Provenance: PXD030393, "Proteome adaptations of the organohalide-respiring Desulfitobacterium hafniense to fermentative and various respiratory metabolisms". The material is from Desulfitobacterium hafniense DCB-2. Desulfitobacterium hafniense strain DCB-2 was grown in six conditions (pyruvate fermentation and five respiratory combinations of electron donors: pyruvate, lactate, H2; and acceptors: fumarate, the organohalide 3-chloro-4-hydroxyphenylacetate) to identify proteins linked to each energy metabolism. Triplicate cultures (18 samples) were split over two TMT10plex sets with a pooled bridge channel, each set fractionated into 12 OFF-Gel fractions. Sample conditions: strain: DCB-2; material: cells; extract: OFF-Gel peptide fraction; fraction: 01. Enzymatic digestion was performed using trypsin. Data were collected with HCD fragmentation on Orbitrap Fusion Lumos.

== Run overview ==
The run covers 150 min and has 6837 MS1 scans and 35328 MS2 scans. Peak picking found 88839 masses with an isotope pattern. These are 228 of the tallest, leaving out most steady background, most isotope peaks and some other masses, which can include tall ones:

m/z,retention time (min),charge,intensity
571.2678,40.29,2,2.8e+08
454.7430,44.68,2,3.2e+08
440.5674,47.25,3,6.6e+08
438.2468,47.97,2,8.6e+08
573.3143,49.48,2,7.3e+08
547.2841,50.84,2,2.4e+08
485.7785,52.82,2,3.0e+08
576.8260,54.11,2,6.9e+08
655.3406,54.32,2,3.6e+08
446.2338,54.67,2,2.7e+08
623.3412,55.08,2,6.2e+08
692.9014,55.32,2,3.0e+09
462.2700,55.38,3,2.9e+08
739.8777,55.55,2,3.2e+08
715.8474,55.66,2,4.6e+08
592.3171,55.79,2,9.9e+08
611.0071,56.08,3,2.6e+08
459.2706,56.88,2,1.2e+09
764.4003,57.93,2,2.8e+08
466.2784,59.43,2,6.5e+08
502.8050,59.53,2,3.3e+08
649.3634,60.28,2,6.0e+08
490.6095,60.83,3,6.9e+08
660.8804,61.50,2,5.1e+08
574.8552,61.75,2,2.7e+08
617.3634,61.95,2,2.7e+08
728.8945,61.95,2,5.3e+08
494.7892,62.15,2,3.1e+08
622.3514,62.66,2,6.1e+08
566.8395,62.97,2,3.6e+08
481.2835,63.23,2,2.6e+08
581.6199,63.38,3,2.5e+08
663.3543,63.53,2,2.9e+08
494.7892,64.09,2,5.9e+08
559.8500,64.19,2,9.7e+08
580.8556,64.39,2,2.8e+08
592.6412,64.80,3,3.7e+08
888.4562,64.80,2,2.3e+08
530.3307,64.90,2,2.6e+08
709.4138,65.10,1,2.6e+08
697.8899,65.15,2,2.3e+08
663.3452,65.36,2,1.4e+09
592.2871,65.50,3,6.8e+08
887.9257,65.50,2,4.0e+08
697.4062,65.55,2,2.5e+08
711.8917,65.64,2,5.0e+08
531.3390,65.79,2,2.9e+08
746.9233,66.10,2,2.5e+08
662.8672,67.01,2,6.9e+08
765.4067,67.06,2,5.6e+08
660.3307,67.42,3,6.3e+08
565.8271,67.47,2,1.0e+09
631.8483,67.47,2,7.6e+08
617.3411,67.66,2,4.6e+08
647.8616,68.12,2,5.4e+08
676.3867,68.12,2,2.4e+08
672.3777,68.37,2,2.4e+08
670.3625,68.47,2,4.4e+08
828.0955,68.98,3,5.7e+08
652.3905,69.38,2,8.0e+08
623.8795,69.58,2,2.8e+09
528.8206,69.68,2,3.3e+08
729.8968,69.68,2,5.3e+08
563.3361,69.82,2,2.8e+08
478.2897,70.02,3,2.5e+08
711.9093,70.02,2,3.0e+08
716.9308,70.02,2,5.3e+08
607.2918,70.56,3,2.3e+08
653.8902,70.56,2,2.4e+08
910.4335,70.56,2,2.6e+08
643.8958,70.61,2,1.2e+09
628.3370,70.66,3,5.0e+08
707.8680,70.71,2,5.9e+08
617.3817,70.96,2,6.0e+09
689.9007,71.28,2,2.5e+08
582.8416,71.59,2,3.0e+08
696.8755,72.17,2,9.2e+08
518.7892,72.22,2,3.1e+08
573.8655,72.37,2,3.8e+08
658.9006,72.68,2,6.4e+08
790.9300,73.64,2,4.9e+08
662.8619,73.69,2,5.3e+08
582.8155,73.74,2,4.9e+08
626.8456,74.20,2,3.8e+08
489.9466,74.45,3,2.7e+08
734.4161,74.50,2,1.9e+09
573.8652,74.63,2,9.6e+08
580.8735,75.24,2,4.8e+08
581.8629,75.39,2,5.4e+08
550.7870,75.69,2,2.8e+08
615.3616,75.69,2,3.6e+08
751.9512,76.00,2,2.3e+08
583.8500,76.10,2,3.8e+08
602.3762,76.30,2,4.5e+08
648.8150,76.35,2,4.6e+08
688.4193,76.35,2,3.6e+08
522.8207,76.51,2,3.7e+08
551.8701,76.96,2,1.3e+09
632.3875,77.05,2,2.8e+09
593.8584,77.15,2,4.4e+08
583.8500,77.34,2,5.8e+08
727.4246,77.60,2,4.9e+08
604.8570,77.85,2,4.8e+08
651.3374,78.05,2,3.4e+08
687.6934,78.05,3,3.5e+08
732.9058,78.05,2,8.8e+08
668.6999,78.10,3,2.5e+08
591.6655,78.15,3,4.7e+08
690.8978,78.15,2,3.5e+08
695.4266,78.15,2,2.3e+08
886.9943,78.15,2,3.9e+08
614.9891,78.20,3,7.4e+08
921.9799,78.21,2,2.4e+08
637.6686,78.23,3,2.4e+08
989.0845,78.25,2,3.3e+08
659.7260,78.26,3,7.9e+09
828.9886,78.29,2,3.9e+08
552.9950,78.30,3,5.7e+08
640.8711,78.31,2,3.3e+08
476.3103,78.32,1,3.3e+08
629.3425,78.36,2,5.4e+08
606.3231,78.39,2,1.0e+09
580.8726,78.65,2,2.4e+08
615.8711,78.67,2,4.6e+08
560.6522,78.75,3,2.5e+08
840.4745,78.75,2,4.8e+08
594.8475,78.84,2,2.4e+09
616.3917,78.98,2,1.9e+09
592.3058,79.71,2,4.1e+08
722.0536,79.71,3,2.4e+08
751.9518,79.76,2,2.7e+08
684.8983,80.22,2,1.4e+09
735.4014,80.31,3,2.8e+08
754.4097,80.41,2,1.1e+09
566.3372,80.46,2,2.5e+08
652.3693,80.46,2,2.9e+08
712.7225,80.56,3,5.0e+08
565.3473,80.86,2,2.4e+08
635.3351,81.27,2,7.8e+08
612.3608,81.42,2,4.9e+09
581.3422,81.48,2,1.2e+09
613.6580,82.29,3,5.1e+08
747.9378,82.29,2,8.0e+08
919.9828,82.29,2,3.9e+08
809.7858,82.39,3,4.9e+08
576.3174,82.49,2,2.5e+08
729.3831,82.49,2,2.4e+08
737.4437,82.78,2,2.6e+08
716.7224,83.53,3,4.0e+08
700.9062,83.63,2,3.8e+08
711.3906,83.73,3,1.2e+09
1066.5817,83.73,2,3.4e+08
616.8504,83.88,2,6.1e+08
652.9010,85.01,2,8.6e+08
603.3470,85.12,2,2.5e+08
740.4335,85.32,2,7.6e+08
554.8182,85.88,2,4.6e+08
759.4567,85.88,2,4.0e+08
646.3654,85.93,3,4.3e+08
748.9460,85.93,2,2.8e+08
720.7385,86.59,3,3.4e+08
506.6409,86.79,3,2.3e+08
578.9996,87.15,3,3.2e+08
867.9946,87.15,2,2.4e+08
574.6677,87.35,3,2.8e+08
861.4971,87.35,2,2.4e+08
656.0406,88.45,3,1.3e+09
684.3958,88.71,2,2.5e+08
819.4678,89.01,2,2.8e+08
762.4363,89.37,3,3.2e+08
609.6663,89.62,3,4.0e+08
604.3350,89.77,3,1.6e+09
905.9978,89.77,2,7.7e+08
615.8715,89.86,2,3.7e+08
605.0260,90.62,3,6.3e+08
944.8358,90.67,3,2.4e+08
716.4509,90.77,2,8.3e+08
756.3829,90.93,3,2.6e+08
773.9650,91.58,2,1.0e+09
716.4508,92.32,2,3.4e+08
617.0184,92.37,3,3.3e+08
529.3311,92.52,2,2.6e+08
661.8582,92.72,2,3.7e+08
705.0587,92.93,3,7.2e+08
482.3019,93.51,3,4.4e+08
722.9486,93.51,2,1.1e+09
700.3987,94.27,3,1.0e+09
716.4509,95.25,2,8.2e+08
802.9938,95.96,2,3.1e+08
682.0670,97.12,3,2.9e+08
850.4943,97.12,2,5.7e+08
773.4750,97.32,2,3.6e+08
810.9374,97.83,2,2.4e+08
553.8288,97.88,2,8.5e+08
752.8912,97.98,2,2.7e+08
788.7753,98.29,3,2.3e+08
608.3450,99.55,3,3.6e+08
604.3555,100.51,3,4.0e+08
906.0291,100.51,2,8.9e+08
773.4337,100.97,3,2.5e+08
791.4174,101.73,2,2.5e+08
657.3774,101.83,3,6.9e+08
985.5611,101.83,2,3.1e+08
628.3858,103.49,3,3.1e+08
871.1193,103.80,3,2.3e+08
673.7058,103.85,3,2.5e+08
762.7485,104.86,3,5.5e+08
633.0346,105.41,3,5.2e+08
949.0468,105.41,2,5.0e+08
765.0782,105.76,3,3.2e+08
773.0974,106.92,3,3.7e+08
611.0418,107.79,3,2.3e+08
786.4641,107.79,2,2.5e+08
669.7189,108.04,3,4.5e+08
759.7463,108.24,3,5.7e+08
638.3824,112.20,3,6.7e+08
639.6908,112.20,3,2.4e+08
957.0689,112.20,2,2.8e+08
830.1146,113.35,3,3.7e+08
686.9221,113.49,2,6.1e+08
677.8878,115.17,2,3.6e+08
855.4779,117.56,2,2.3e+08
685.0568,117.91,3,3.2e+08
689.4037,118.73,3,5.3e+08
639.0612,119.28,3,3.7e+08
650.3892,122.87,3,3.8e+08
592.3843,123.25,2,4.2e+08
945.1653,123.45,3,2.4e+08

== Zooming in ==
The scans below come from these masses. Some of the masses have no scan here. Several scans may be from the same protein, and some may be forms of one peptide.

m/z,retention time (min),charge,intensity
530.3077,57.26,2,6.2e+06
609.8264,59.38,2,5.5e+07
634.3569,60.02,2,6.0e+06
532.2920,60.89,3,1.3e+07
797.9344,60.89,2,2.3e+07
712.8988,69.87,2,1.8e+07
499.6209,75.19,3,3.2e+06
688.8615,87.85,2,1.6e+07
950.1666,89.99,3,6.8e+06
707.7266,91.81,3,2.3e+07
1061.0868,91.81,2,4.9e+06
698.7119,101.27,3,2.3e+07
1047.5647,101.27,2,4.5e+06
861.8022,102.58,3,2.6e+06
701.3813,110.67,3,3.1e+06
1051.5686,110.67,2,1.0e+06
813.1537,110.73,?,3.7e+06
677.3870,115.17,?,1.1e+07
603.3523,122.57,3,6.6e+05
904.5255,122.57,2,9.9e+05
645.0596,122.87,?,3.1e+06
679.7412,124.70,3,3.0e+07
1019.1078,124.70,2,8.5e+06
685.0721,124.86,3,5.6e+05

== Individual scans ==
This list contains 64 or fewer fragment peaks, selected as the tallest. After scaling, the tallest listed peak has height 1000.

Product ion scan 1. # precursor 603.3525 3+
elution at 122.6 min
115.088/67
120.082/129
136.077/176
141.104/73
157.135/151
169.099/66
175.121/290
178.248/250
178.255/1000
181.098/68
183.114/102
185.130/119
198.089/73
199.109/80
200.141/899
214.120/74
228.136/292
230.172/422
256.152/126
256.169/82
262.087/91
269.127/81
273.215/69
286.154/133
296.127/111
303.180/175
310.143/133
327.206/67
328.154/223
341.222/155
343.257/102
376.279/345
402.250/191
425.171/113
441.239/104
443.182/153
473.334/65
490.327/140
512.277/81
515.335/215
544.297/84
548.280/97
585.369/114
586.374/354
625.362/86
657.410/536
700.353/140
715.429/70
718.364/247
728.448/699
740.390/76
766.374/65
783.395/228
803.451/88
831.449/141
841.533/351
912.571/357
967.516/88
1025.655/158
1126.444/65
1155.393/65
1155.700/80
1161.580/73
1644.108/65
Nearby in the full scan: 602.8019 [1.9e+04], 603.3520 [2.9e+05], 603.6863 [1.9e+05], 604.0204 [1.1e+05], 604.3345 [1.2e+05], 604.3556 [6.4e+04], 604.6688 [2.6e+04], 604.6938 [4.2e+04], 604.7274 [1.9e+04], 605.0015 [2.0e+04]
Hits: {"NLIDPTEIALAAALVQR": "99%"}
Peak labels: y(1) (175.121), y(2) (303.180), y(3) (402.250), y(4) (515.335), y(5) (586.374), y(6) (657.410), y(7) (728.448), y(8) (841.533), y(9) (912.571), y(10) (1025.655), b(2) (228.136), b(3) (341.222), b(7) (783.395), b(9) (967.516), y(2)-17 (286.154), b(7)-17 (766.374), a(2) (200.141), int(IA-28) (157.135), int(PT-18) (181.098), int(IA) (185.130), int(PT) (199.109), int(AAA) (214.120), int(ALA) (256.169), int(PTE-18) (310.143), int(ALAA) (327.206), int(PTE) (328.154), int(PTEI) (441.239), int(DPTE) (443.182), int(PTEIA) (512.277), int(PTEIAL) (625.362)

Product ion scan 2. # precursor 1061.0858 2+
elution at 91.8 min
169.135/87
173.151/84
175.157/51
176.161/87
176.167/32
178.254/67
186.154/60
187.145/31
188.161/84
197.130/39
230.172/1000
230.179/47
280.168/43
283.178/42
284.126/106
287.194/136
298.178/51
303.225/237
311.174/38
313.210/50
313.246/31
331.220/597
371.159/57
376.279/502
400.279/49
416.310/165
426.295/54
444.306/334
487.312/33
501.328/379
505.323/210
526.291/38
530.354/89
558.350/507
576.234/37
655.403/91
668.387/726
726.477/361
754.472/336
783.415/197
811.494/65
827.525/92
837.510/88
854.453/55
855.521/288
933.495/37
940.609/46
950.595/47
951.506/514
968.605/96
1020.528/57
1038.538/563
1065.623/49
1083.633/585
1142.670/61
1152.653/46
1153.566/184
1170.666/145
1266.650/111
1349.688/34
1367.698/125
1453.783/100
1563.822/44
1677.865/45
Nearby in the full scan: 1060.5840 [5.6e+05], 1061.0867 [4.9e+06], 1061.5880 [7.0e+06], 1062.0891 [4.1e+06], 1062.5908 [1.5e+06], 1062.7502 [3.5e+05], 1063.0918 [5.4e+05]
Hits: {"[+229.1629]-TLGGPVTLDSPADYEK[+229.1629]": "99%"}
Peak labels: y(1) (376.279), y(2) (505.323), y(3) (668.387), y(4) (783.415), y(5) (854.453), y(6) (951.506), y(7) (1038.538), y(8) (1153.566), y(9) (1266.650), y(10) (1367.698), y(12) (1563.822), y(14) (1677.865), b(1) (331.220), b(2) (444.306), b(3) (501.328), b(4) (558.350), b(5) (655.403), b(6) (754.472), b(7) (855.521), b(8) (968.605), b(9) (1083.633), b(10) (1170.666), b(13) (1453.783), y(2)-18 (487.312), y(6)-18 (933.495), y(7)-18 (1020.528), y(10)-18 (1349.688), b(2)-18 (426.295), b(7)-18 (837.510), b(8)-18 (950.595), b(9)-18 (1065.623), b(10)-18 (1152.653), a(1) (303.225), a(2) (416.310), a(4) (530.354), a(6) (726.477), a(7) (827.525), a(8) (940.609), a(10) (1142.670), int(PV-28) (169.135), int(PV) (197.130), int(PVT-18) (280.168), int(PAD) (284.126), int(PVT) (298.178), int(GGPV) (311.174), int(DSPA) (371.159), int(PVTLD) (526.291), int(PADYE) (576.234), tag ion (230.172)

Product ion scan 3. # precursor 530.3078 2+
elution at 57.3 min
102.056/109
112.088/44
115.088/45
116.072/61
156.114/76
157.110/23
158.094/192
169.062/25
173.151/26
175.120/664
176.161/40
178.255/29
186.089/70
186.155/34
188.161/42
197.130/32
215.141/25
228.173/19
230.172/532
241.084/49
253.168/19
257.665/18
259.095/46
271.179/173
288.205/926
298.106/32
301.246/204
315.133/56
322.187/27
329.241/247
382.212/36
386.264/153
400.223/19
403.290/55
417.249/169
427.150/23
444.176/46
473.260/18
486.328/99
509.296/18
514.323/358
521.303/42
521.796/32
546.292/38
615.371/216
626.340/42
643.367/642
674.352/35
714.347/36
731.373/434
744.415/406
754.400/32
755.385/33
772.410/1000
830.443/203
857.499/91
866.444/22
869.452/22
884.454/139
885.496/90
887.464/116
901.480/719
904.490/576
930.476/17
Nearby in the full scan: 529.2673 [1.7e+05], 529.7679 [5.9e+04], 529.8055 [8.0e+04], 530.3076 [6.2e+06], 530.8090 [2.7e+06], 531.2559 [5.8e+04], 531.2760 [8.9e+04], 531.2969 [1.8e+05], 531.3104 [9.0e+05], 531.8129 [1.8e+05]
Hits: {"[+229.1629]-VGQEELR": "99%"}
Peak labels: y(1) (175.120), y(2) (288.205), y(3) (417.249), y(4) (546.292), y(5) (674.352), y(6) (731.373), b(1) (329.241), b(2) (386.264), b(3) (514.323), b(4) (643.367), b(5) (772.410), b(6) (885.496), y(1)-18 (157.110), y(1)-17 (158.094), y(2)-17 (271.179), y(3)-17 (400.223), y(6)-17 (714.347), b(4)-17 (626.340), b(5)-18 (754.400), b(5)-17 (755.385), a(1) (301.246), a(3) (486.328), a(4) (615.371), a(5) (744.415), a(6) (857.499), p-18^2 (521.303), p-17^2 (521.796), int(GQ) (186.089), int(EE-18) (241.084), int(EE) (259.095), int(GQE) (315.133), int(GQEE) (444.176), immonium E (102.056), immonium R-17 (112.088), tag ion (230.172)

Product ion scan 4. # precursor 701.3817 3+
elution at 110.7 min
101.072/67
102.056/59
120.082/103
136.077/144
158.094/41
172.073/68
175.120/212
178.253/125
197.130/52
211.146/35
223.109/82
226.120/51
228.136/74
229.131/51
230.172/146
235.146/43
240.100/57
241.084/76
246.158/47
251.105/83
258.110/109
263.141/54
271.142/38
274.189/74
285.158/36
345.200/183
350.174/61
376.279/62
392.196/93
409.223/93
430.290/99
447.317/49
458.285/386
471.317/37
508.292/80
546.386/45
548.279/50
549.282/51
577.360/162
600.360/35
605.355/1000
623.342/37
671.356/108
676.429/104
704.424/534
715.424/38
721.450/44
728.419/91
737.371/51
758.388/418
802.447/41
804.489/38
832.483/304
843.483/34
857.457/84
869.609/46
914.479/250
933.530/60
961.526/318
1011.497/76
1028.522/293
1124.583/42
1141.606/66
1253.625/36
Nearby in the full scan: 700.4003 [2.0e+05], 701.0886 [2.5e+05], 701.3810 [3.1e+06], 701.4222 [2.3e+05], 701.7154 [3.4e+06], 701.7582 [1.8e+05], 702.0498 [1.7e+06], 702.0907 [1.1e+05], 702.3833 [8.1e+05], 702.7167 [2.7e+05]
Hits: {"[+229.1629]-DLFVQELNGVSYVYAR": "99%"}
Peak labels: y(1) (175.120), y(2) (246.158), y(3) (409.223), y(4) (508.292), y(5) (671.356), y(6) (758.388), y(7) (857.457), y(8) (914.479), y(9) (1028.522), y(10) (1141.606), b(1) (345.200), b(2) (458.285), b(3) (605.355), b(4) (704.424), b(5) (832.483), b(6) (961.526), y(1)-17 (158.094), y(2)-17 (229.131), y(3)-17 (392.196), y(9)-17 (1011.497), y(10)-17 (1124.583), y(11)-17 (1253.625), a(2) (430.290), a(3) (577.360), a(4) (676.429), a(5) (804.489), a(6) (933.530), int(NG) (172.073), int(SY-28) (223.109), int(VQ) (228.136), int(YV-28) (235.146), int(QE-18) (240.100), int(SY) (251.105), int(QE) (258.110), int(YV) (263.141), int(NGV) (271.142), int(LNG) (285.158), int(VSY) (350.174), immonium Q (101.072), immonium E (102.056), immonium F (120.082), immonium Y (136.077), tag ion (230.172)

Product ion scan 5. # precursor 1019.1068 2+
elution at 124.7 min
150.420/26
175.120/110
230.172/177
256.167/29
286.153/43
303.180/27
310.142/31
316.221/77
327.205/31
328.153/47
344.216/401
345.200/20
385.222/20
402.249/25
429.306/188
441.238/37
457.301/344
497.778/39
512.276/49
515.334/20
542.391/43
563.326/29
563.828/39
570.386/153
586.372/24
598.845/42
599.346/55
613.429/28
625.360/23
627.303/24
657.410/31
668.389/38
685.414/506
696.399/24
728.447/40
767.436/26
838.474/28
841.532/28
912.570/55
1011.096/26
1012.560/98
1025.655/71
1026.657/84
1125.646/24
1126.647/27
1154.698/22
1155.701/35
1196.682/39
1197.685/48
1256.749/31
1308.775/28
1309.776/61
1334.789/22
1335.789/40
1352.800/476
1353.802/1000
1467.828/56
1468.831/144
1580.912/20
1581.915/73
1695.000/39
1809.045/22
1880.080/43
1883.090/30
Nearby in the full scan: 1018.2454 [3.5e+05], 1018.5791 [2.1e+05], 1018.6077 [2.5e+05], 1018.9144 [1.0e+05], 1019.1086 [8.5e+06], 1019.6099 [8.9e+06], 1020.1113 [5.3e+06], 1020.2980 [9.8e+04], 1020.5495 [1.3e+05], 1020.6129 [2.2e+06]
Compared with scan 1, this peptide measures about 229.16 Da heavier. Recurring here: that scan's y(3), y(4), y(5), y(6), y(7), y(8), y(9) and y(10). Shifted by that mass: that scan's b(2) to 457.301, b(3) to 570.386, b(7) to 1012.560, b(9) to 1196.682.
Hits: {"[+229.1629]-NLIDPTEIALAAALVQR": "99%"}
Peak labels: y(1) (175.120), y(2) (303.180), y(3) (402.249), y(4) (515.334), y(5) (586.372), y(6) (657.410), y(7) (728.447), y(8) (841.532), y(9) (912.570), y(10) (1025.655), y(11) (1154.698), y(13) (1352.800), y(14) (1467.828), y(15) (1580.912), b(1) (344.216), b(2) (457.301), b(3) (570.386), b(4) (685.414), b(7) (1012.560), b(8) (1125.646), b(9) (1196.682), b(10) (1309.776), y(2)-17 (286.153), y(3)-17 (385.222), y(13)-18 (1334.789), b(4)-17 (668.389), a(1) (316.221), a(2) (429.306), a(3) (542.391), int(ALA) (256.167), int(PTE-18) (310.142), int(ALAA) (327.205), int(PTE) (328.153), int(PTEI) (441.238), int(PTEIA) (512.276), int(PTEIAL) (625.360), tag ion (230.172), y(10) 13C (1026.657), b(8) 13C (1126.647), b(9) 13C (1197.685)

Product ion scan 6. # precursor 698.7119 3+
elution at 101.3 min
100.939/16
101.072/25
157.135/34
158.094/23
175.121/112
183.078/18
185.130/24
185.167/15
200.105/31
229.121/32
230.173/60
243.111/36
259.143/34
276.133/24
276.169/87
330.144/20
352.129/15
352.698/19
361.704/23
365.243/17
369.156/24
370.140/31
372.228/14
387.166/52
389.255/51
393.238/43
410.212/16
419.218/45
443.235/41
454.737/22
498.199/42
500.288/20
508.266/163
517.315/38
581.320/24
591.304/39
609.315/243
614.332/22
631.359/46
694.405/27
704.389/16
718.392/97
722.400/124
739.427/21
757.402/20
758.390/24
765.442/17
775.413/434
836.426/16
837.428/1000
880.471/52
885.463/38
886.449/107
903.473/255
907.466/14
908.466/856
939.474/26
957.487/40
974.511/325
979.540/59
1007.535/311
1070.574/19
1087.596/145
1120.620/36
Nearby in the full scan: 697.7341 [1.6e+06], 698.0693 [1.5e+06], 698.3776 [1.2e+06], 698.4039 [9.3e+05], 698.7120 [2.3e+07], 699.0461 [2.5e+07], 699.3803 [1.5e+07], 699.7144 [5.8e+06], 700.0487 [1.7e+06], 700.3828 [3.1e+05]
Hits: {"[+229.1629]-YDTLDAVLAQGSNQITR": "99%"}
Peak labels: y(1) (175.121), y(2) (276.169), y(3) (389.255), y(4) (517.315), y(5) (631.359), y(6) (718.392), y(7) (775.413), y(8) (903.473), y(9) (974.511), y(10) (1087.596), b(1) (393.238), b(2) (508.266), b(3) (609.315), b(4) (722.400), b(5) (837.428), b(6) (908.466), b(7) (1007.535), b(8) (1120.620), y(1)-17 (158.094), y(2)-17 (259.143), y(3)-17 (372.228), y(4)-17 (500.288), y(5)-17 (614.332), y(7)-18 (757.402), y(7)-17 (758.390), y(8)-18 (885.463), y(8)-17 (886.449), y(8)-18^2 (443.235), y(9)-17 (957.487), y(10)-17 (1070.574), b(3)-18 (591.304), b(4)-18 (704.389), a(1) (365.243), a(3) (581.320), a(4) (694.405), a(6) (880.471), a(7) (979.540), int(LA-28) (157.135), int(LA) (185.130), int(AQ) (200.105), int(LD) (229.121), int(NQ) (243.111), int(SNQ) (330.144), int(QGSN) (387.166), immonium Q (101.072), tag ion (230.173)

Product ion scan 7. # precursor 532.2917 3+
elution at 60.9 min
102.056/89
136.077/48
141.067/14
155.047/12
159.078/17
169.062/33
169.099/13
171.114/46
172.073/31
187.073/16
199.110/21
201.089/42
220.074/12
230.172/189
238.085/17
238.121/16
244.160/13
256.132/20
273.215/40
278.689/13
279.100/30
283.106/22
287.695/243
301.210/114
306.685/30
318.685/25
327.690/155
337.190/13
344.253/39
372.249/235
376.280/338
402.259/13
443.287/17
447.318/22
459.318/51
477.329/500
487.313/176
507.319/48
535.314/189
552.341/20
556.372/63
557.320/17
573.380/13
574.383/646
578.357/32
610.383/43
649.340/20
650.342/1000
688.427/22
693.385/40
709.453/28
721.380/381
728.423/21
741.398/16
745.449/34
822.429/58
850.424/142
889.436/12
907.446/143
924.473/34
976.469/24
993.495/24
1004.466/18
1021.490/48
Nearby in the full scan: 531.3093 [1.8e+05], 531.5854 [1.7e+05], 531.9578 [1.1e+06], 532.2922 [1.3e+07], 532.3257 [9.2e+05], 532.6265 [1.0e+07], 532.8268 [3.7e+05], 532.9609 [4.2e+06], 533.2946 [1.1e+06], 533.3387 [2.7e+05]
Hits: {"[+229.1629]-AAYDAEGNPTK[+229.1629]": "99%"}
Peak labels: y(1) (376.280), y(2) (477.329), y(3) (574.383), y(3)^2 (287.695), y(4) (688.427), y(5) (745.449), b(1) (301.210), b(2) (372.249), b(3) (535.314), b(4) (650.342), b(5) (721.380), b(6) (850.424), b(7) (907.446), b(8) (1021.490), y(2)-18 (459.318), y(3)-18 (556.372), y(3)-18^2 (278.689), y(5)-17 (728.423), b(7)-18 (889.436), b(8)-17 (1004.466), a(1) (273.215), a(2) (344.253), a(3) (507.319), a(5) (693.385), a(6) (822.429), a(8) (993.495), int(DA-28) (159.078), int(PT-28) (171.114), int(GN) (172.073), int(DA) (187.073), int(PT) (199.110), int(AE) (201.089), int(YD) (279.100), immonium E (102.056), immonium Y (136.077), tag ion (230.172)

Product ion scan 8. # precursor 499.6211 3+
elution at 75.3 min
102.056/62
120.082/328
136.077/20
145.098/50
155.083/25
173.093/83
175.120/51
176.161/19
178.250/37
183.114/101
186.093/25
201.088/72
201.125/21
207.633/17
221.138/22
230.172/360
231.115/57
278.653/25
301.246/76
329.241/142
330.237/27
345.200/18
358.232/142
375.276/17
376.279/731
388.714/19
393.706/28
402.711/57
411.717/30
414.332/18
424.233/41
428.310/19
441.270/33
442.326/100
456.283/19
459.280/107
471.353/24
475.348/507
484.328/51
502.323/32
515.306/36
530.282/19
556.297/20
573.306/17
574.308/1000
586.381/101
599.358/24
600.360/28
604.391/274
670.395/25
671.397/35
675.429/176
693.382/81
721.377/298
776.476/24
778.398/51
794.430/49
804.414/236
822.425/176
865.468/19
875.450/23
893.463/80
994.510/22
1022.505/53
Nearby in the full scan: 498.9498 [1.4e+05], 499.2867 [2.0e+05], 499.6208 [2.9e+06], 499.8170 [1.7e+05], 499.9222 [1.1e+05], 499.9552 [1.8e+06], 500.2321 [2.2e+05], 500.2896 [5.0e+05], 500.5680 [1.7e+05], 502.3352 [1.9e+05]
Hits: {"[+229.1629]-QTDFTAEVK[+229.1629]": "99%"}
Peak labels: y(1) (376.279), y(2) (475.348), y(3) (604.391), y(4) (675.429), y(5) (776.476), b(1) (358.232), b(2) (459.280), b(3) (574.308), b(4) (721.377), b(5) (822.425), b(6) (893.463), b(7) (1022.505), y(3)-18 (586.381), b(2)-18 (441.270), b(3)-18 (556.297), b(5)-18 (804.414), b(6)-18 (875.450), a(1) (330.237), a(4) (693.382), a(5) (794.430), a(6) (865.468), a(7) (994.510), int(TA-28) (145.098), int(TA-18) (155.083), int(TA) (173.093), int(AE) (201.088), immonium E (102.056), immonium F (120.082), tag ion (230.172)

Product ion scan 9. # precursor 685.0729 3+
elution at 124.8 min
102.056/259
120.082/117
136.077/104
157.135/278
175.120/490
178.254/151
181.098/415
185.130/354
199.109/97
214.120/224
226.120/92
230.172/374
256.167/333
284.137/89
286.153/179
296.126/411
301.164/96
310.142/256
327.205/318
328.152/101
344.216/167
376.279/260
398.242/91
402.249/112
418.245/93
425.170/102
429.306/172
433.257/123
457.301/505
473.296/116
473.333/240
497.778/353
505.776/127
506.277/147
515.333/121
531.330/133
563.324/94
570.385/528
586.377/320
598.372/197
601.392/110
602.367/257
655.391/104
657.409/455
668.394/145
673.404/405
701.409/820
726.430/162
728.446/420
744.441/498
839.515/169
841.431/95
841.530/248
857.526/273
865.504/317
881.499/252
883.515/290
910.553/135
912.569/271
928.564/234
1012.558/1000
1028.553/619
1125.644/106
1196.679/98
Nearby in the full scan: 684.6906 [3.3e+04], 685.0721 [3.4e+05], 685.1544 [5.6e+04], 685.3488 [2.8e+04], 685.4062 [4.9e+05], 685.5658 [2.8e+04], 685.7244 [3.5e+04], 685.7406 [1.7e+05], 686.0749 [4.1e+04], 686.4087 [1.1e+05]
Hits: not identified

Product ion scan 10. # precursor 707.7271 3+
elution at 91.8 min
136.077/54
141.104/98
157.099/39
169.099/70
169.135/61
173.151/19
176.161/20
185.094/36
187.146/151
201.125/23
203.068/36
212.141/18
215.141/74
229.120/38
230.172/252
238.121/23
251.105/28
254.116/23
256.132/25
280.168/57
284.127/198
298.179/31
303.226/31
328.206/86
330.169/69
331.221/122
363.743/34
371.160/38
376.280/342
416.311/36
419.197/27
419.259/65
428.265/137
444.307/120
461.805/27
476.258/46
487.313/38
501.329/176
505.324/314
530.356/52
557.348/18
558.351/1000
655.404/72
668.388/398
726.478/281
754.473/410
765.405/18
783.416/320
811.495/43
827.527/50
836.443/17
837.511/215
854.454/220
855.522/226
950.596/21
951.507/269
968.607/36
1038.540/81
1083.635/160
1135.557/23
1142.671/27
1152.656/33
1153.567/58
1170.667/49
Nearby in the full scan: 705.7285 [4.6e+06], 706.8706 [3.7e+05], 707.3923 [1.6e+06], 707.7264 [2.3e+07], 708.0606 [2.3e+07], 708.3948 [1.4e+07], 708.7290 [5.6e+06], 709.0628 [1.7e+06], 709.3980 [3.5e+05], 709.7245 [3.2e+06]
Same neutral mass as scan 2, at another charge and at about the same time. Shared peaks include scan 2's y(1), y(2), y(3), y(4), y(5), y(6), y(7) and y(8).
Hits: {"[+229.1629]-TLGGPVTLDSPADYEK[+229.1629]": "99%"}
Peak labels: y(1) (376.280), y(2) (505.324), y(3) (668.388), y(4) (783.416), y(5) (854.454), y(6) (951.507), y(6)^2 (476.258), y(7) (1038.540), y(8) (1153.567), b(1) (331.221), b(2) (444.307), b(3) (501.329), b(4) (558.351), b(5) (655.404), b(6) (754.473), b(7) (855.522), b(8) (968.607), b(9) (1083.635), b(10) (1170.667), y(2)-18 (487.313), y(4)-18 (765.405), y(5)-18 (836.443), y(8)-18 (1135.557), b(7)-18 (837.511), b(8)-18 (950.596), b(10)-18 (1152.656), a(1) (303.226), a(2) (416.311), a(4) (530.356), a(6) (726.478), a(7) (827.527), a(10) (1142.671), int(PA-28) (141.104), int(SP-28) (157.099), int(PA) (169.099), int(SP) (185.094), int(TL-28) (187.146), int(VT) (201.125), int(DS) (203.068), int(TL) (215.141), int(LD) (229.120), int(SPA-18) (238.121), int(SPA) (256.132), int(PVT-18) (280.168), int(PAD) (284.127), int(PVT) (298.179), int(TLD) (330.169), int(DSPA) (371.160), immonium Y (136.077), tag ion (230.172)

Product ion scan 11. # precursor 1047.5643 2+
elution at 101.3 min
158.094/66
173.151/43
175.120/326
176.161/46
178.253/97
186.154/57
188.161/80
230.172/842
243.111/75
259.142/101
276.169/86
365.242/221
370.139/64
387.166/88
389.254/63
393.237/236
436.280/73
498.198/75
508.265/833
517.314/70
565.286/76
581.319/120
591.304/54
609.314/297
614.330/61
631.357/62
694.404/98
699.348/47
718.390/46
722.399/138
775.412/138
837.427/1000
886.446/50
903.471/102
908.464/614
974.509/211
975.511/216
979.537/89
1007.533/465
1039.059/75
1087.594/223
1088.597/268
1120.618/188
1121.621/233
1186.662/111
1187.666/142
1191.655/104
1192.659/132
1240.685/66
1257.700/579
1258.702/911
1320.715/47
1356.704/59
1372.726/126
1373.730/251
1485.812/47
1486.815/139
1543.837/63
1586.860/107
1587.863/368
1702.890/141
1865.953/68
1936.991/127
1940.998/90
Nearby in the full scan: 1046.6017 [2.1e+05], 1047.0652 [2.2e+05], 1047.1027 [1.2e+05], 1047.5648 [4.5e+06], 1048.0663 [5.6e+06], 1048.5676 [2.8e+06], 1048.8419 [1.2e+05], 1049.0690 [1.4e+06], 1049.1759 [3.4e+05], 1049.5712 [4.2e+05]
The same neutral mass as scan 6, at another charge and at about the same time. The peaks in common include scan 6's y(3), y(4), y(5), y(6), y(7), y(8), y(9) and y(10).
Hits: {"[+229.1629]-YDTLDAVLAQGSNQITR": "99%"}
Peak labels: y(1) (175.120), y(2) (276.169), y(3) (389.254), y(4) (517.314), y(5) (631.357), y(6) (718.390), y(7) (775.412), y(8) (903.471), y(9) (974.509), y(10) (1087.594), y(11) (1186.662), y(12) (1257.700), y(13) (1372.726), y(14) (1485.812), y(15) (1586.860), b(1) (393.237), b(2) (508.265), b(3) (609.314), b(4) (722.399), b(5) (837.427), b(6) (908.464), b(7) (1007.533), b(8) (1120.618), b(9) (1191.655), y(1)-17 (158.094), y(2)-17 (259.142), y(5)-17 (614.330), y(8)-17 (886.446), y(12)-17 (1240.685), b(3)-18 (591.304), a(1) (365.242), a(3) (581.319), a(4) (694.404), a(7) (979.537), p-17^2 (1039.059), int(NQ) (243.111), int(QGSN) (387.166), tag ion (230.172), y(9) 13C (975.511), y(10) 13C (1088.597), b(8) 13C (1121.621), y(11) 13C (1187.666), b(9) 13C (1192.659)

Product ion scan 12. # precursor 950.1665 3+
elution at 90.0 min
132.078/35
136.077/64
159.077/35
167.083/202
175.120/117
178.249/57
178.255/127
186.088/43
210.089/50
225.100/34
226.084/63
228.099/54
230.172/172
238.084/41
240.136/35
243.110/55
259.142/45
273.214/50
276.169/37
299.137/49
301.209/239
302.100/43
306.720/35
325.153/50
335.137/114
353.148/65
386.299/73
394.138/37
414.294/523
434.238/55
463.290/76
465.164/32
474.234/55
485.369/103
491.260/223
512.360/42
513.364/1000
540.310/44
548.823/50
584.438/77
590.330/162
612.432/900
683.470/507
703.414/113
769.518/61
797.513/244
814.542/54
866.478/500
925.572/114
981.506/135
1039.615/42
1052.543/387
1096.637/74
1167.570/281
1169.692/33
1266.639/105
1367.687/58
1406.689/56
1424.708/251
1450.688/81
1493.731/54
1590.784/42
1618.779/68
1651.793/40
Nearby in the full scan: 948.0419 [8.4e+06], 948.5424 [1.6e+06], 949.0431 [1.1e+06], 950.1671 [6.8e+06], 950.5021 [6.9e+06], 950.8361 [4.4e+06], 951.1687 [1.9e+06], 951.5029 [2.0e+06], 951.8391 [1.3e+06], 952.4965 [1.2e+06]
Hits: unknown

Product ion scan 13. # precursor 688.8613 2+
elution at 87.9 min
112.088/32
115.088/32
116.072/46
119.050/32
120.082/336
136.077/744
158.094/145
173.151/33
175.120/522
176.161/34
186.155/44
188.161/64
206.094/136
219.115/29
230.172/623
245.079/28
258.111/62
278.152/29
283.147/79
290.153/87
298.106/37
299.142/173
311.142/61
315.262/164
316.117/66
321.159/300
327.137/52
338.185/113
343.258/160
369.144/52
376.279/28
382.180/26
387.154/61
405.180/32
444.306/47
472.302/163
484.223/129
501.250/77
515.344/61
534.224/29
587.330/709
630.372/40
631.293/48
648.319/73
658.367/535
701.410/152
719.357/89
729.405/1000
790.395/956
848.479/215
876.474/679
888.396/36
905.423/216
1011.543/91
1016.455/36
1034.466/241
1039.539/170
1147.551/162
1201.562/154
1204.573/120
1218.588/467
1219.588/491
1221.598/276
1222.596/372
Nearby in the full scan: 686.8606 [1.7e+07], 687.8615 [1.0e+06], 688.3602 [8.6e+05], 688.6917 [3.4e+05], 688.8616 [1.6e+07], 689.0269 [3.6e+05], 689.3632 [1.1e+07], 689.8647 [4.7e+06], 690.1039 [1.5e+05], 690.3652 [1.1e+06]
Hits: {"[+229.1629]-LEDAAFYYR": "99%"}
Peak labels: y(1) (175.120), y(2) (338.185), y(3) (501.250), y(4) (648.319), y(5) (719.357), y(6) (790.395), y(7) (905.423), y(8) (1034.466), b(1) (343.258), b(2) (472.302), b(3) (587.330), b(4) (658.367), b(5) (729.405), b(6) (876.474), b(7) (1039.539), y(1)-17 (158.094), y(2)-17 (321.159), y(3)-17 (484.223), y(4)-17 (631.293), y(7)-17 (888.396), y(8)-18 (1016.455), a(1) (315.262), a(2) (444.306), a(4) (630.372), a(5) (701.410), a(6) (848.479), a(7) (1011.543), int(AF) (219.115), int(ED) (245.079), int(DAA) (258.111), int(FY-28) (283.147), int(AAF) (290.153), int(EDA-18) (298.106), int(YY-28) (299.142), int(FY) (311.142), int(EDA) (316.117), int(YY) (327.137), int(AFY) (382.180), int(EDAA) (387.154), int(DAAF) (405.180), immonium R-17 (112.088), immonium F (120.082), immonium Y (136.077), tag ion (230.172)

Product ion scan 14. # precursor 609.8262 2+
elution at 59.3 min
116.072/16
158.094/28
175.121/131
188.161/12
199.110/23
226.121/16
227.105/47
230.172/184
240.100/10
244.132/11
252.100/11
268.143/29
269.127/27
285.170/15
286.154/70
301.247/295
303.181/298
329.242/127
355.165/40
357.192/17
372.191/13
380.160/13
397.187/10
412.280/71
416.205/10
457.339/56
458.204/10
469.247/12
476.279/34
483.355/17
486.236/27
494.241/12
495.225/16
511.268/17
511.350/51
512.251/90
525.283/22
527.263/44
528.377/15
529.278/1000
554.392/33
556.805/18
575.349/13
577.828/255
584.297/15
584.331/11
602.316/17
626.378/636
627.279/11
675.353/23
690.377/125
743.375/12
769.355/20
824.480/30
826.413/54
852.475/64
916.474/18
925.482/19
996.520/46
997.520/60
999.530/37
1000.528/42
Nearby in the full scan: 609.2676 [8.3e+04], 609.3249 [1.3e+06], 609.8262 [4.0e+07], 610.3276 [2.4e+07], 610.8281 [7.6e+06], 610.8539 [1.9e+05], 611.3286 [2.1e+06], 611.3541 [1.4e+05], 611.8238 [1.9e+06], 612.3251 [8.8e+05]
Hits: {"[+229.1629]-VM[+15.9949]VDPEQR": "99%"}
Peak labels: y(1) (175.121), y(2) (303.181), y(4) (529.278), y(6) (743.375), y(6)^2 (372.191), b(1) (329.242), b(2) (476.279), b(3) (575.349), b(4) (690.377), b(6) (916.474), y(1)-17 (158.094), y(2)-18 (285.170), y(2)-17 (286.154), y(4)-18 (511.268), y(4)-17 (512.251), y(5)-17 (627.279), y(7)-64 (826.413), b(2)-64 (412.280), b(3)-64 (511.350), b(4)-64 (626.378), b(6)-64 (852.475), a(1) (301.247), p-64^2 (577.828), int(PE-28) (199.110), int(PE) (227.105), int(PEQ) (355.165), tag ion (230.172)

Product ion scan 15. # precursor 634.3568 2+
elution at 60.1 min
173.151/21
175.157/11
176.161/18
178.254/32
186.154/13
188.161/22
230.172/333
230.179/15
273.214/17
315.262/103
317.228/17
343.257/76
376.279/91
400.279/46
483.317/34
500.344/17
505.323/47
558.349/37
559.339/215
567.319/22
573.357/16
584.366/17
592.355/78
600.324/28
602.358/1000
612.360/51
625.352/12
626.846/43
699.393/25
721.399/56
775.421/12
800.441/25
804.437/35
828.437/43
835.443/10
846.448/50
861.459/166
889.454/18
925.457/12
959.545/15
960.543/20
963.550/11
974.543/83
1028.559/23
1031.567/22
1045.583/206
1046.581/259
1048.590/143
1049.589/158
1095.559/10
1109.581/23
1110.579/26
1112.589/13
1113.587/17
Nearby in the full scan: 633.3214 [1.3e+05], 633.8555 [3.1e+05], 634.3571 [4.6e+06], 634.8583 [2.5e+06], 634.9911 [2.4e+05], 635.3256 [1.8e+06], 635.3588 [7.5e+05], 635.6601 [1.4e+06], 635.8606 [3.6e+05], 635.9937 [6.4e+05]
Hits: {"[+229.1629]-LGM[+15.9949]ESEK[+229.1629]": "90%"}
Peak labels: y(1) (376.279), y(2) (505.323), y(3) (592.355), y(4) (721.399), y(6) (925.457), b(1) (343.257), b(2) (400.279), y(5)-64 (804.437), y(6)-64 (861.459), b(3)-64 (483.317), b(4)-64 (612.360), b(5)-64 (699.393), b(6)-64 (828.437), a(1) (315.262), p-64^2 (602.358), p-18^2 (625.352), tag ion (230.172)

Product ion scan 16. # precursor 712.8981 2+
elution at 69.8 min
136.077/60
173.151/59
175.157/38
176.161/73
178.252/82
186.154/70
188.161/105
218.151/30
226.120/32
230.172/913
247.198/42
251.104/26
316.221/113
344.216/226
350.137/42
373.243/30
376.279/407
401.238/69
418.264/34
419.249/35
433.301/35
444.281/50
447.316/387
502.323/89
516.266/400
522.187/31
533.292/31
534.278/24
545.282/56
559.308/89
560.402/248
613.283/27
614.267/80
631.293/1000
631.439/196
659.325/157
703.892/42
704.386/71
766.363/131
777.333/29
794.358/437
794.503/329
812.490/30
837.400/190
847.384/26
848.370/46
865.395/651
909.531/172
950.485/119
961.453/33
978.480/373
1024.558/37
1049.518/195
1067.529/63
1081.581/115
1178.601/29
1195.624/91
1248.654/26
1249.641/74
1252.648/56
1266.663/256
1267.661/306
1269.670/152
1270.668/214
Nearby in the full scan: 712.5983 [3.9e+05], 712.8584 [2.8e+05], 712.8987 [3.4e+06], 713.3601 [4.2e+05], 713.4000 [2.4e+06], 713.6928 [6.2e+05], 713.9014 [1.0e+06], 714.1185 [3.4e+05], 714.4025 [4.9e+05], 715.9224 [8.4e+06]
Hits: {"[+229.1629]-NGDDYALAK[+229.1629]": "99%"}
Peak labels: y(1) (376.279), y(2) (447.316), y(3) (560.402), y(4) (631.439), y(4)^2 (316.221), y(5) (794.503), y(6) (909.531), y(7) (1024.558), y(8) (1081.581), b(1) (344.216), b(2) (401.238), b(3) (516.266), b(4) (631.293), b(5) (794.358), b(6) (865.395), b(7) (978.480), b(8) (1049.518), b(4)-18 (613.283), b(4)-17 (614.267), b(5)-17 (777.333), b(6)-18 (847.384), b(6)-17 (848.370), b(7)-17 (961.453), a(2) (373.243), a(5) (766.363), a(6) (837.400), a(7) (950.485), p-18^2 (703.892), p-17^2 (704.386), int(DYA) (350.137), immonium Y (136.077), tag ion (230.172)

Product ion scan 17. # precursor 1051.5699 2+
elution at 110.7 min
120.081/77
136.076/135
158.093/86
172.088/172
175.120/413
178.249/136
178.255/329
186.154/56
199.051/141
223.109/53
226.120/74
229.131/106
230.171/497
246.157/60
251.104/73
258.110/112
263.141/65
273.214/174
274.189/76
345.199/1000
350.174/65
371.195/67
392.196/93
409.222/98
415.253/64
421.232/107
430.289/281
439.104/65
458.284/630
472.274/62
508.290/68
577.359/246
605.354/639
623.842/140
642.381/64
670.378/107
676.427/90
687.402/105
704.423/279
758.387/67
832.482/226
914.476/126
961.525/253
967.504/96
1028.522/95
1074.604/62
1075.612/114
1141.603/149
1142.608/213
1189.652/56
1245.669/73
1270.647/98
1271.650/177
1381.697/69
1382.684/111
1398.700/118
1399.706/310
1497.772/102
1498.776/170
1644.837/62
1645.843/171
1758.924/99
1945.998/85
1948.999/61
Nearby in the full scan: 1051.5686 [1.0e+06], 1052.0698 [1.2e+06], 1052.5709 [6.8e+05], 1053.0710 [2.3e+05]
Same neutral mass as scan 4, in a different charge state and at about the same time. Recurring here: that scan's y(1), y(2), y(3), y(4), y(6), y(8), y(9) and y(10).
Hits: {"[+229.1629]-DLFVQELNGVSYVYAR": "99%"}
Peak labels: y(1) (175.120), y(2) (246.157), y(3) (409.222), y(4) (508.290), y(6) (758.387), y(8) (914.476), y(9) (1028.522), y(10) (1141.603), y(11) (1270.647), y(12) (1398.700), y(13) (1497.772), y(14) (1644.837), b(1) (345.199), b(2) (458.284), b(3) (605.354), b(4) (704.423), b(5) (832.482), b(6) (961.525), b(7) (1074.604), b(9) (1245.669), y(1)-17 (158.093), y(2)-17 (229.131), y(3)-17 (392.196), a(2) (430.289), a(3) (577.359), a(4) (676.427), int(SY-28) (223.109), int(SY) (251.104), int(QE) (258.110), int(YV) (263.141), int(VSY) (350.174), int(QEL) (371.195), immonium F (120.081), immonium Y (136.076), tag ion (230.171), y(13) 13C (1498.776)

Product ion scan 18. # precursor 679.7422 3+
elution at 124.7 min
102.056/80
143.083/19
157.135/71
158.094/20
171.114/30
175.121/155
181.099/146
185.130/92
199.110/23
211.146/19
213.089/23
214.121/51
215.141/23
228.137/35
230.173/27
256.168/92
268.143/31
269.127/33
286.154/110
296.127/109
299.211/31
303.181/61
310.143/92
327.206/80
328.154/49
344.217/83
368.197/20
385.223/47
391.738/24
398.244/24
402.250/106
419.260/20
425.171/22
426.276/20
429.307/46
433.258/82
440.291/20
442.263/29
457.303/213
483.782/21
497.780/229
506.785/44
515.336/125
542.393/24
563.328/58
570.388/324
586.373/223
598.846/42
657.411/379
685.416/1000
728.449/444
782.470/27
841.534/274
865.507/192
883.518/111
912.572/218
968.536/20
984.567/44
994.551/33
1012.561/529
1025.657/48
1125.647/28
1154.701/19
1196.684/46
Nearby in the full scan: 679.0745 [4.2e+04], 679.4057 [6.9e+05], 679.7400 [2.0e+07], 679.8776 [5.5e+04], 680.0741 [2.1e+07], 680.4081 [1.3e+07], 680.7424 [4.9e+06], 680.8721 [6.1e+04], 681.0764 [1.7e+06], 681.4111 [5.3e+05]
Same neutral mass as scan 5, in a different charge state and at about the same time. The peaks in common include that scan's y(4), y(5), y(6), y(7), y(8), y(9), y(10) and y(11).
Hits: {"[+229.1629]-NLIDPTEIALAAALVQR": "99%"}
Peak labels: y(1) (175.121), y(2) (303.181), y(3) (402.250), y(4) (515.336), y(5) (586.373), y(6) (657.411), y(7) (728.449), y(8) (841.534), y(9) (912.572), y(10) (1025.657), y(11) (1154.701), b(1) (344.217), b(2) (457.303), b(3) (570.388), b(4) (685.416), b(5) (782.470), b(6) (883.518), b(7) (1012.561), b(8) (1125.647), b(9) (1196.684), y(1)-17 (158.094), y(2)-17 (286.154), y(3)-17 (385.223), b(6)-18 (865.507), b(7)-18 (994.551), a(2) (429.307), a(3) (542.393), a(7) (984.567), int(AA) (143.083), int(IA-28) (157.135), int(PT-28) (171.114), int(PT-18) (181.099), int(IA) (185.130), int(PT) (199.110), int(DP) (213.089), int(AAA) (214.121), int(VQ) (228.137), int(ALA) (256.168), int(PTE-18) (310.143), int(ALAA) (327.206), int(PTE) (328.154), immonium E (102.056), tag ion (230.173)

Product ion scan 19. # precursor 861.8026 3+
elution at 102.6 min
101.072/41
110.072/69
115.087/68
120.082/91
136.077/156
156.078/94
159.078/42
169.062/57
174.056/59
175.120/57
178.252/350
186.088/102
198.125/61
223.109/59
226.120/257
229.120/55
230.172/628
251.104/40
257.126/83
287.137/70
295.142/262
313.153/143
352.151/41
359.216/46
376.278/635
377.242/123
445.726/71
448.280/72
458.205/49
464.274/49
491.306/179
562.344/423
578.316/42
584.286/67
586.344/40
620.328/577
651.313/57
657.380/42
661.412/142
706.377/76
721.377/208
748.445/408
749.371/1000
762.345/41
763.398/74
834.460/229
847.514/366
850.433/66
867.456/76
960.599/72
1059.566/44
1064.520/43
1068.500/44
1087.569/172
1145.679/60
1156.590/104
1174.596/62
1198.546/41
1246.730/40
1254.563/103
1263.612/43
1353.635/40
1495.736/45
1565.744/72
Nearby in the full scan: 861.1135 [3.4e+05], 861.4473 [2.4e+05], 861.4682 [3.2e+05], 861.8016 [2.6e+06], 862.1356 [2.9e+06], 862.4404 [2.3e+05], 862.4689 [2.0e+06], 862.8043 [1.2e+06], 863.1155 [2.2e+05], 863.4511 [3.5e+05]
Hits: {"[+229.1629]-FAGDELPQSYTGQIVSVADK[+229.1629]": "99%"}
Peak labels: y(1) (376.278), y(2) (491.306), y(3) (562.344), y(4) (661.412), y(5) (748.445), y(6) (847.514), y(7) (960.599), y(9) (1145.679), y(10) (1246.730), b(1) (377.242), b(2) (448.280), b(4) (620.328), b(5) (749.371), b(8) (1087.569), b(9) (1174.596), b(12) (1495.736), y(18)-18^2 (1059.566), b(9)-18 (1156.590), a(5) (721.377), int(TG) (159.078), int(GQ) (186.088), int(PQ-28) (198.125), int(SY-28) (223.109), int(PQ) (226.120), int(SY) (251.104), int(TGQ) (287.137), int(PQS-18) (295.142), int(PQS) (313.153), int(SYT) (352.151), immonium Q (101.072), immonium F (120.082), immonium Y (136.077), tag ion (230.172)

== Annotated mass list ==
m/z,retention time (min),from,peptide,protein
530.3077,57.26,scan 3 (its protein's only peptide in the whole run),[+229.1629]-VGQEELR,Uncharacterized protein (B8FWL0) (rests on one peptide)
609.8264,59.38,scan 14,[+229.1629]-VM[+15.9949]VDPEQR,glyS
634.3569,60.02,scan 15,[+229.1629]-LGM[+15.9949]ESEK[+229.1629],glyS
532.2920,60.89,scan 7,[+229.1629]-AAYDAEGNPTK[+229.1629],glyS
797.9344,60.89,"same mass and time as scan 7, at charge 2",[+229.1629]-AAYDAEGNPTK[+229.1629],glyS
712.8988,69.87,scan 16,[+229.1629]-NGDDYALAK[+229.1629],glyS
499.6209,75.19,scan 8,[+229.1629]-QTDFTAEVK[+229.1629],glyS
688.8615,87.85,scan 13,[+229.1629]-LEDAAFYYR,glyS
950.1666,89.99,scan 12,not assigned,-
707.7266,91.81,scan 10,[+229.1629]-TLGGPVTLDSPADYEK[+229.1629],glyS
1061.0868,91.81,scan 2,[+229.1629]-TLGGPVTLDSPADYEK[+229.1629],glyS
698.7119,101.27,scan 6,[+229.1629]-YDTLDAVLAQGSNQITR,glyS
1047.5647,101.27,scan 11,[+229.1629]-YDTLDAVLAQGSNQITR,glyS
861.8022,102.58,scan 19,[+229.1629]-FAGDELPQSYTGQIVSVADK[+229.1629],glyS
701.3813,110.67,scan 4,[+229.1629]-DLFVQELNGVSYVYAR,glyS
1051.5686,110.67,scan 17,[+229.1629]-DLFVQELNGVSYVYAR,glyS
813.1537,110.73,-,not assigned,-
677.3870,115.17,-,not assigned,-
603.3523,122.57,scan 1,NLIDPTEIALAAALVQR,glyS
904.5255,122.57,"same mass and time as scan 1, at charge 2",NLIDPTEIALAAALVQR,glyS
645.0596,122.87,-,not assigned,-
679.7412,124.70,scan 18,[+229.1629]-NLIDPTEIALAAALVQR,glyS
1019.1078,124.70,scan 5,[+229.1629]-NLIDPTEIALAAALVQR,glyS
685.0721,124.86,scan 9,not assigned,-

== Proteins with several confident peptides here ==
- Scans 1, 2, 4, 5, 6, 7, 8, 10, 11, 13, 14, 15, 16, 17, 18 and 19: 11 peptides of Glycine--tRNA ligase beta subunit (glyS, B8FUJ0). These scans cover residues 64-72, 78-88, 103-118, 190-205, 212-219, 303-311, 324-332, 376-382, 438-457, 547-563 and 606-622 of its 690 residues.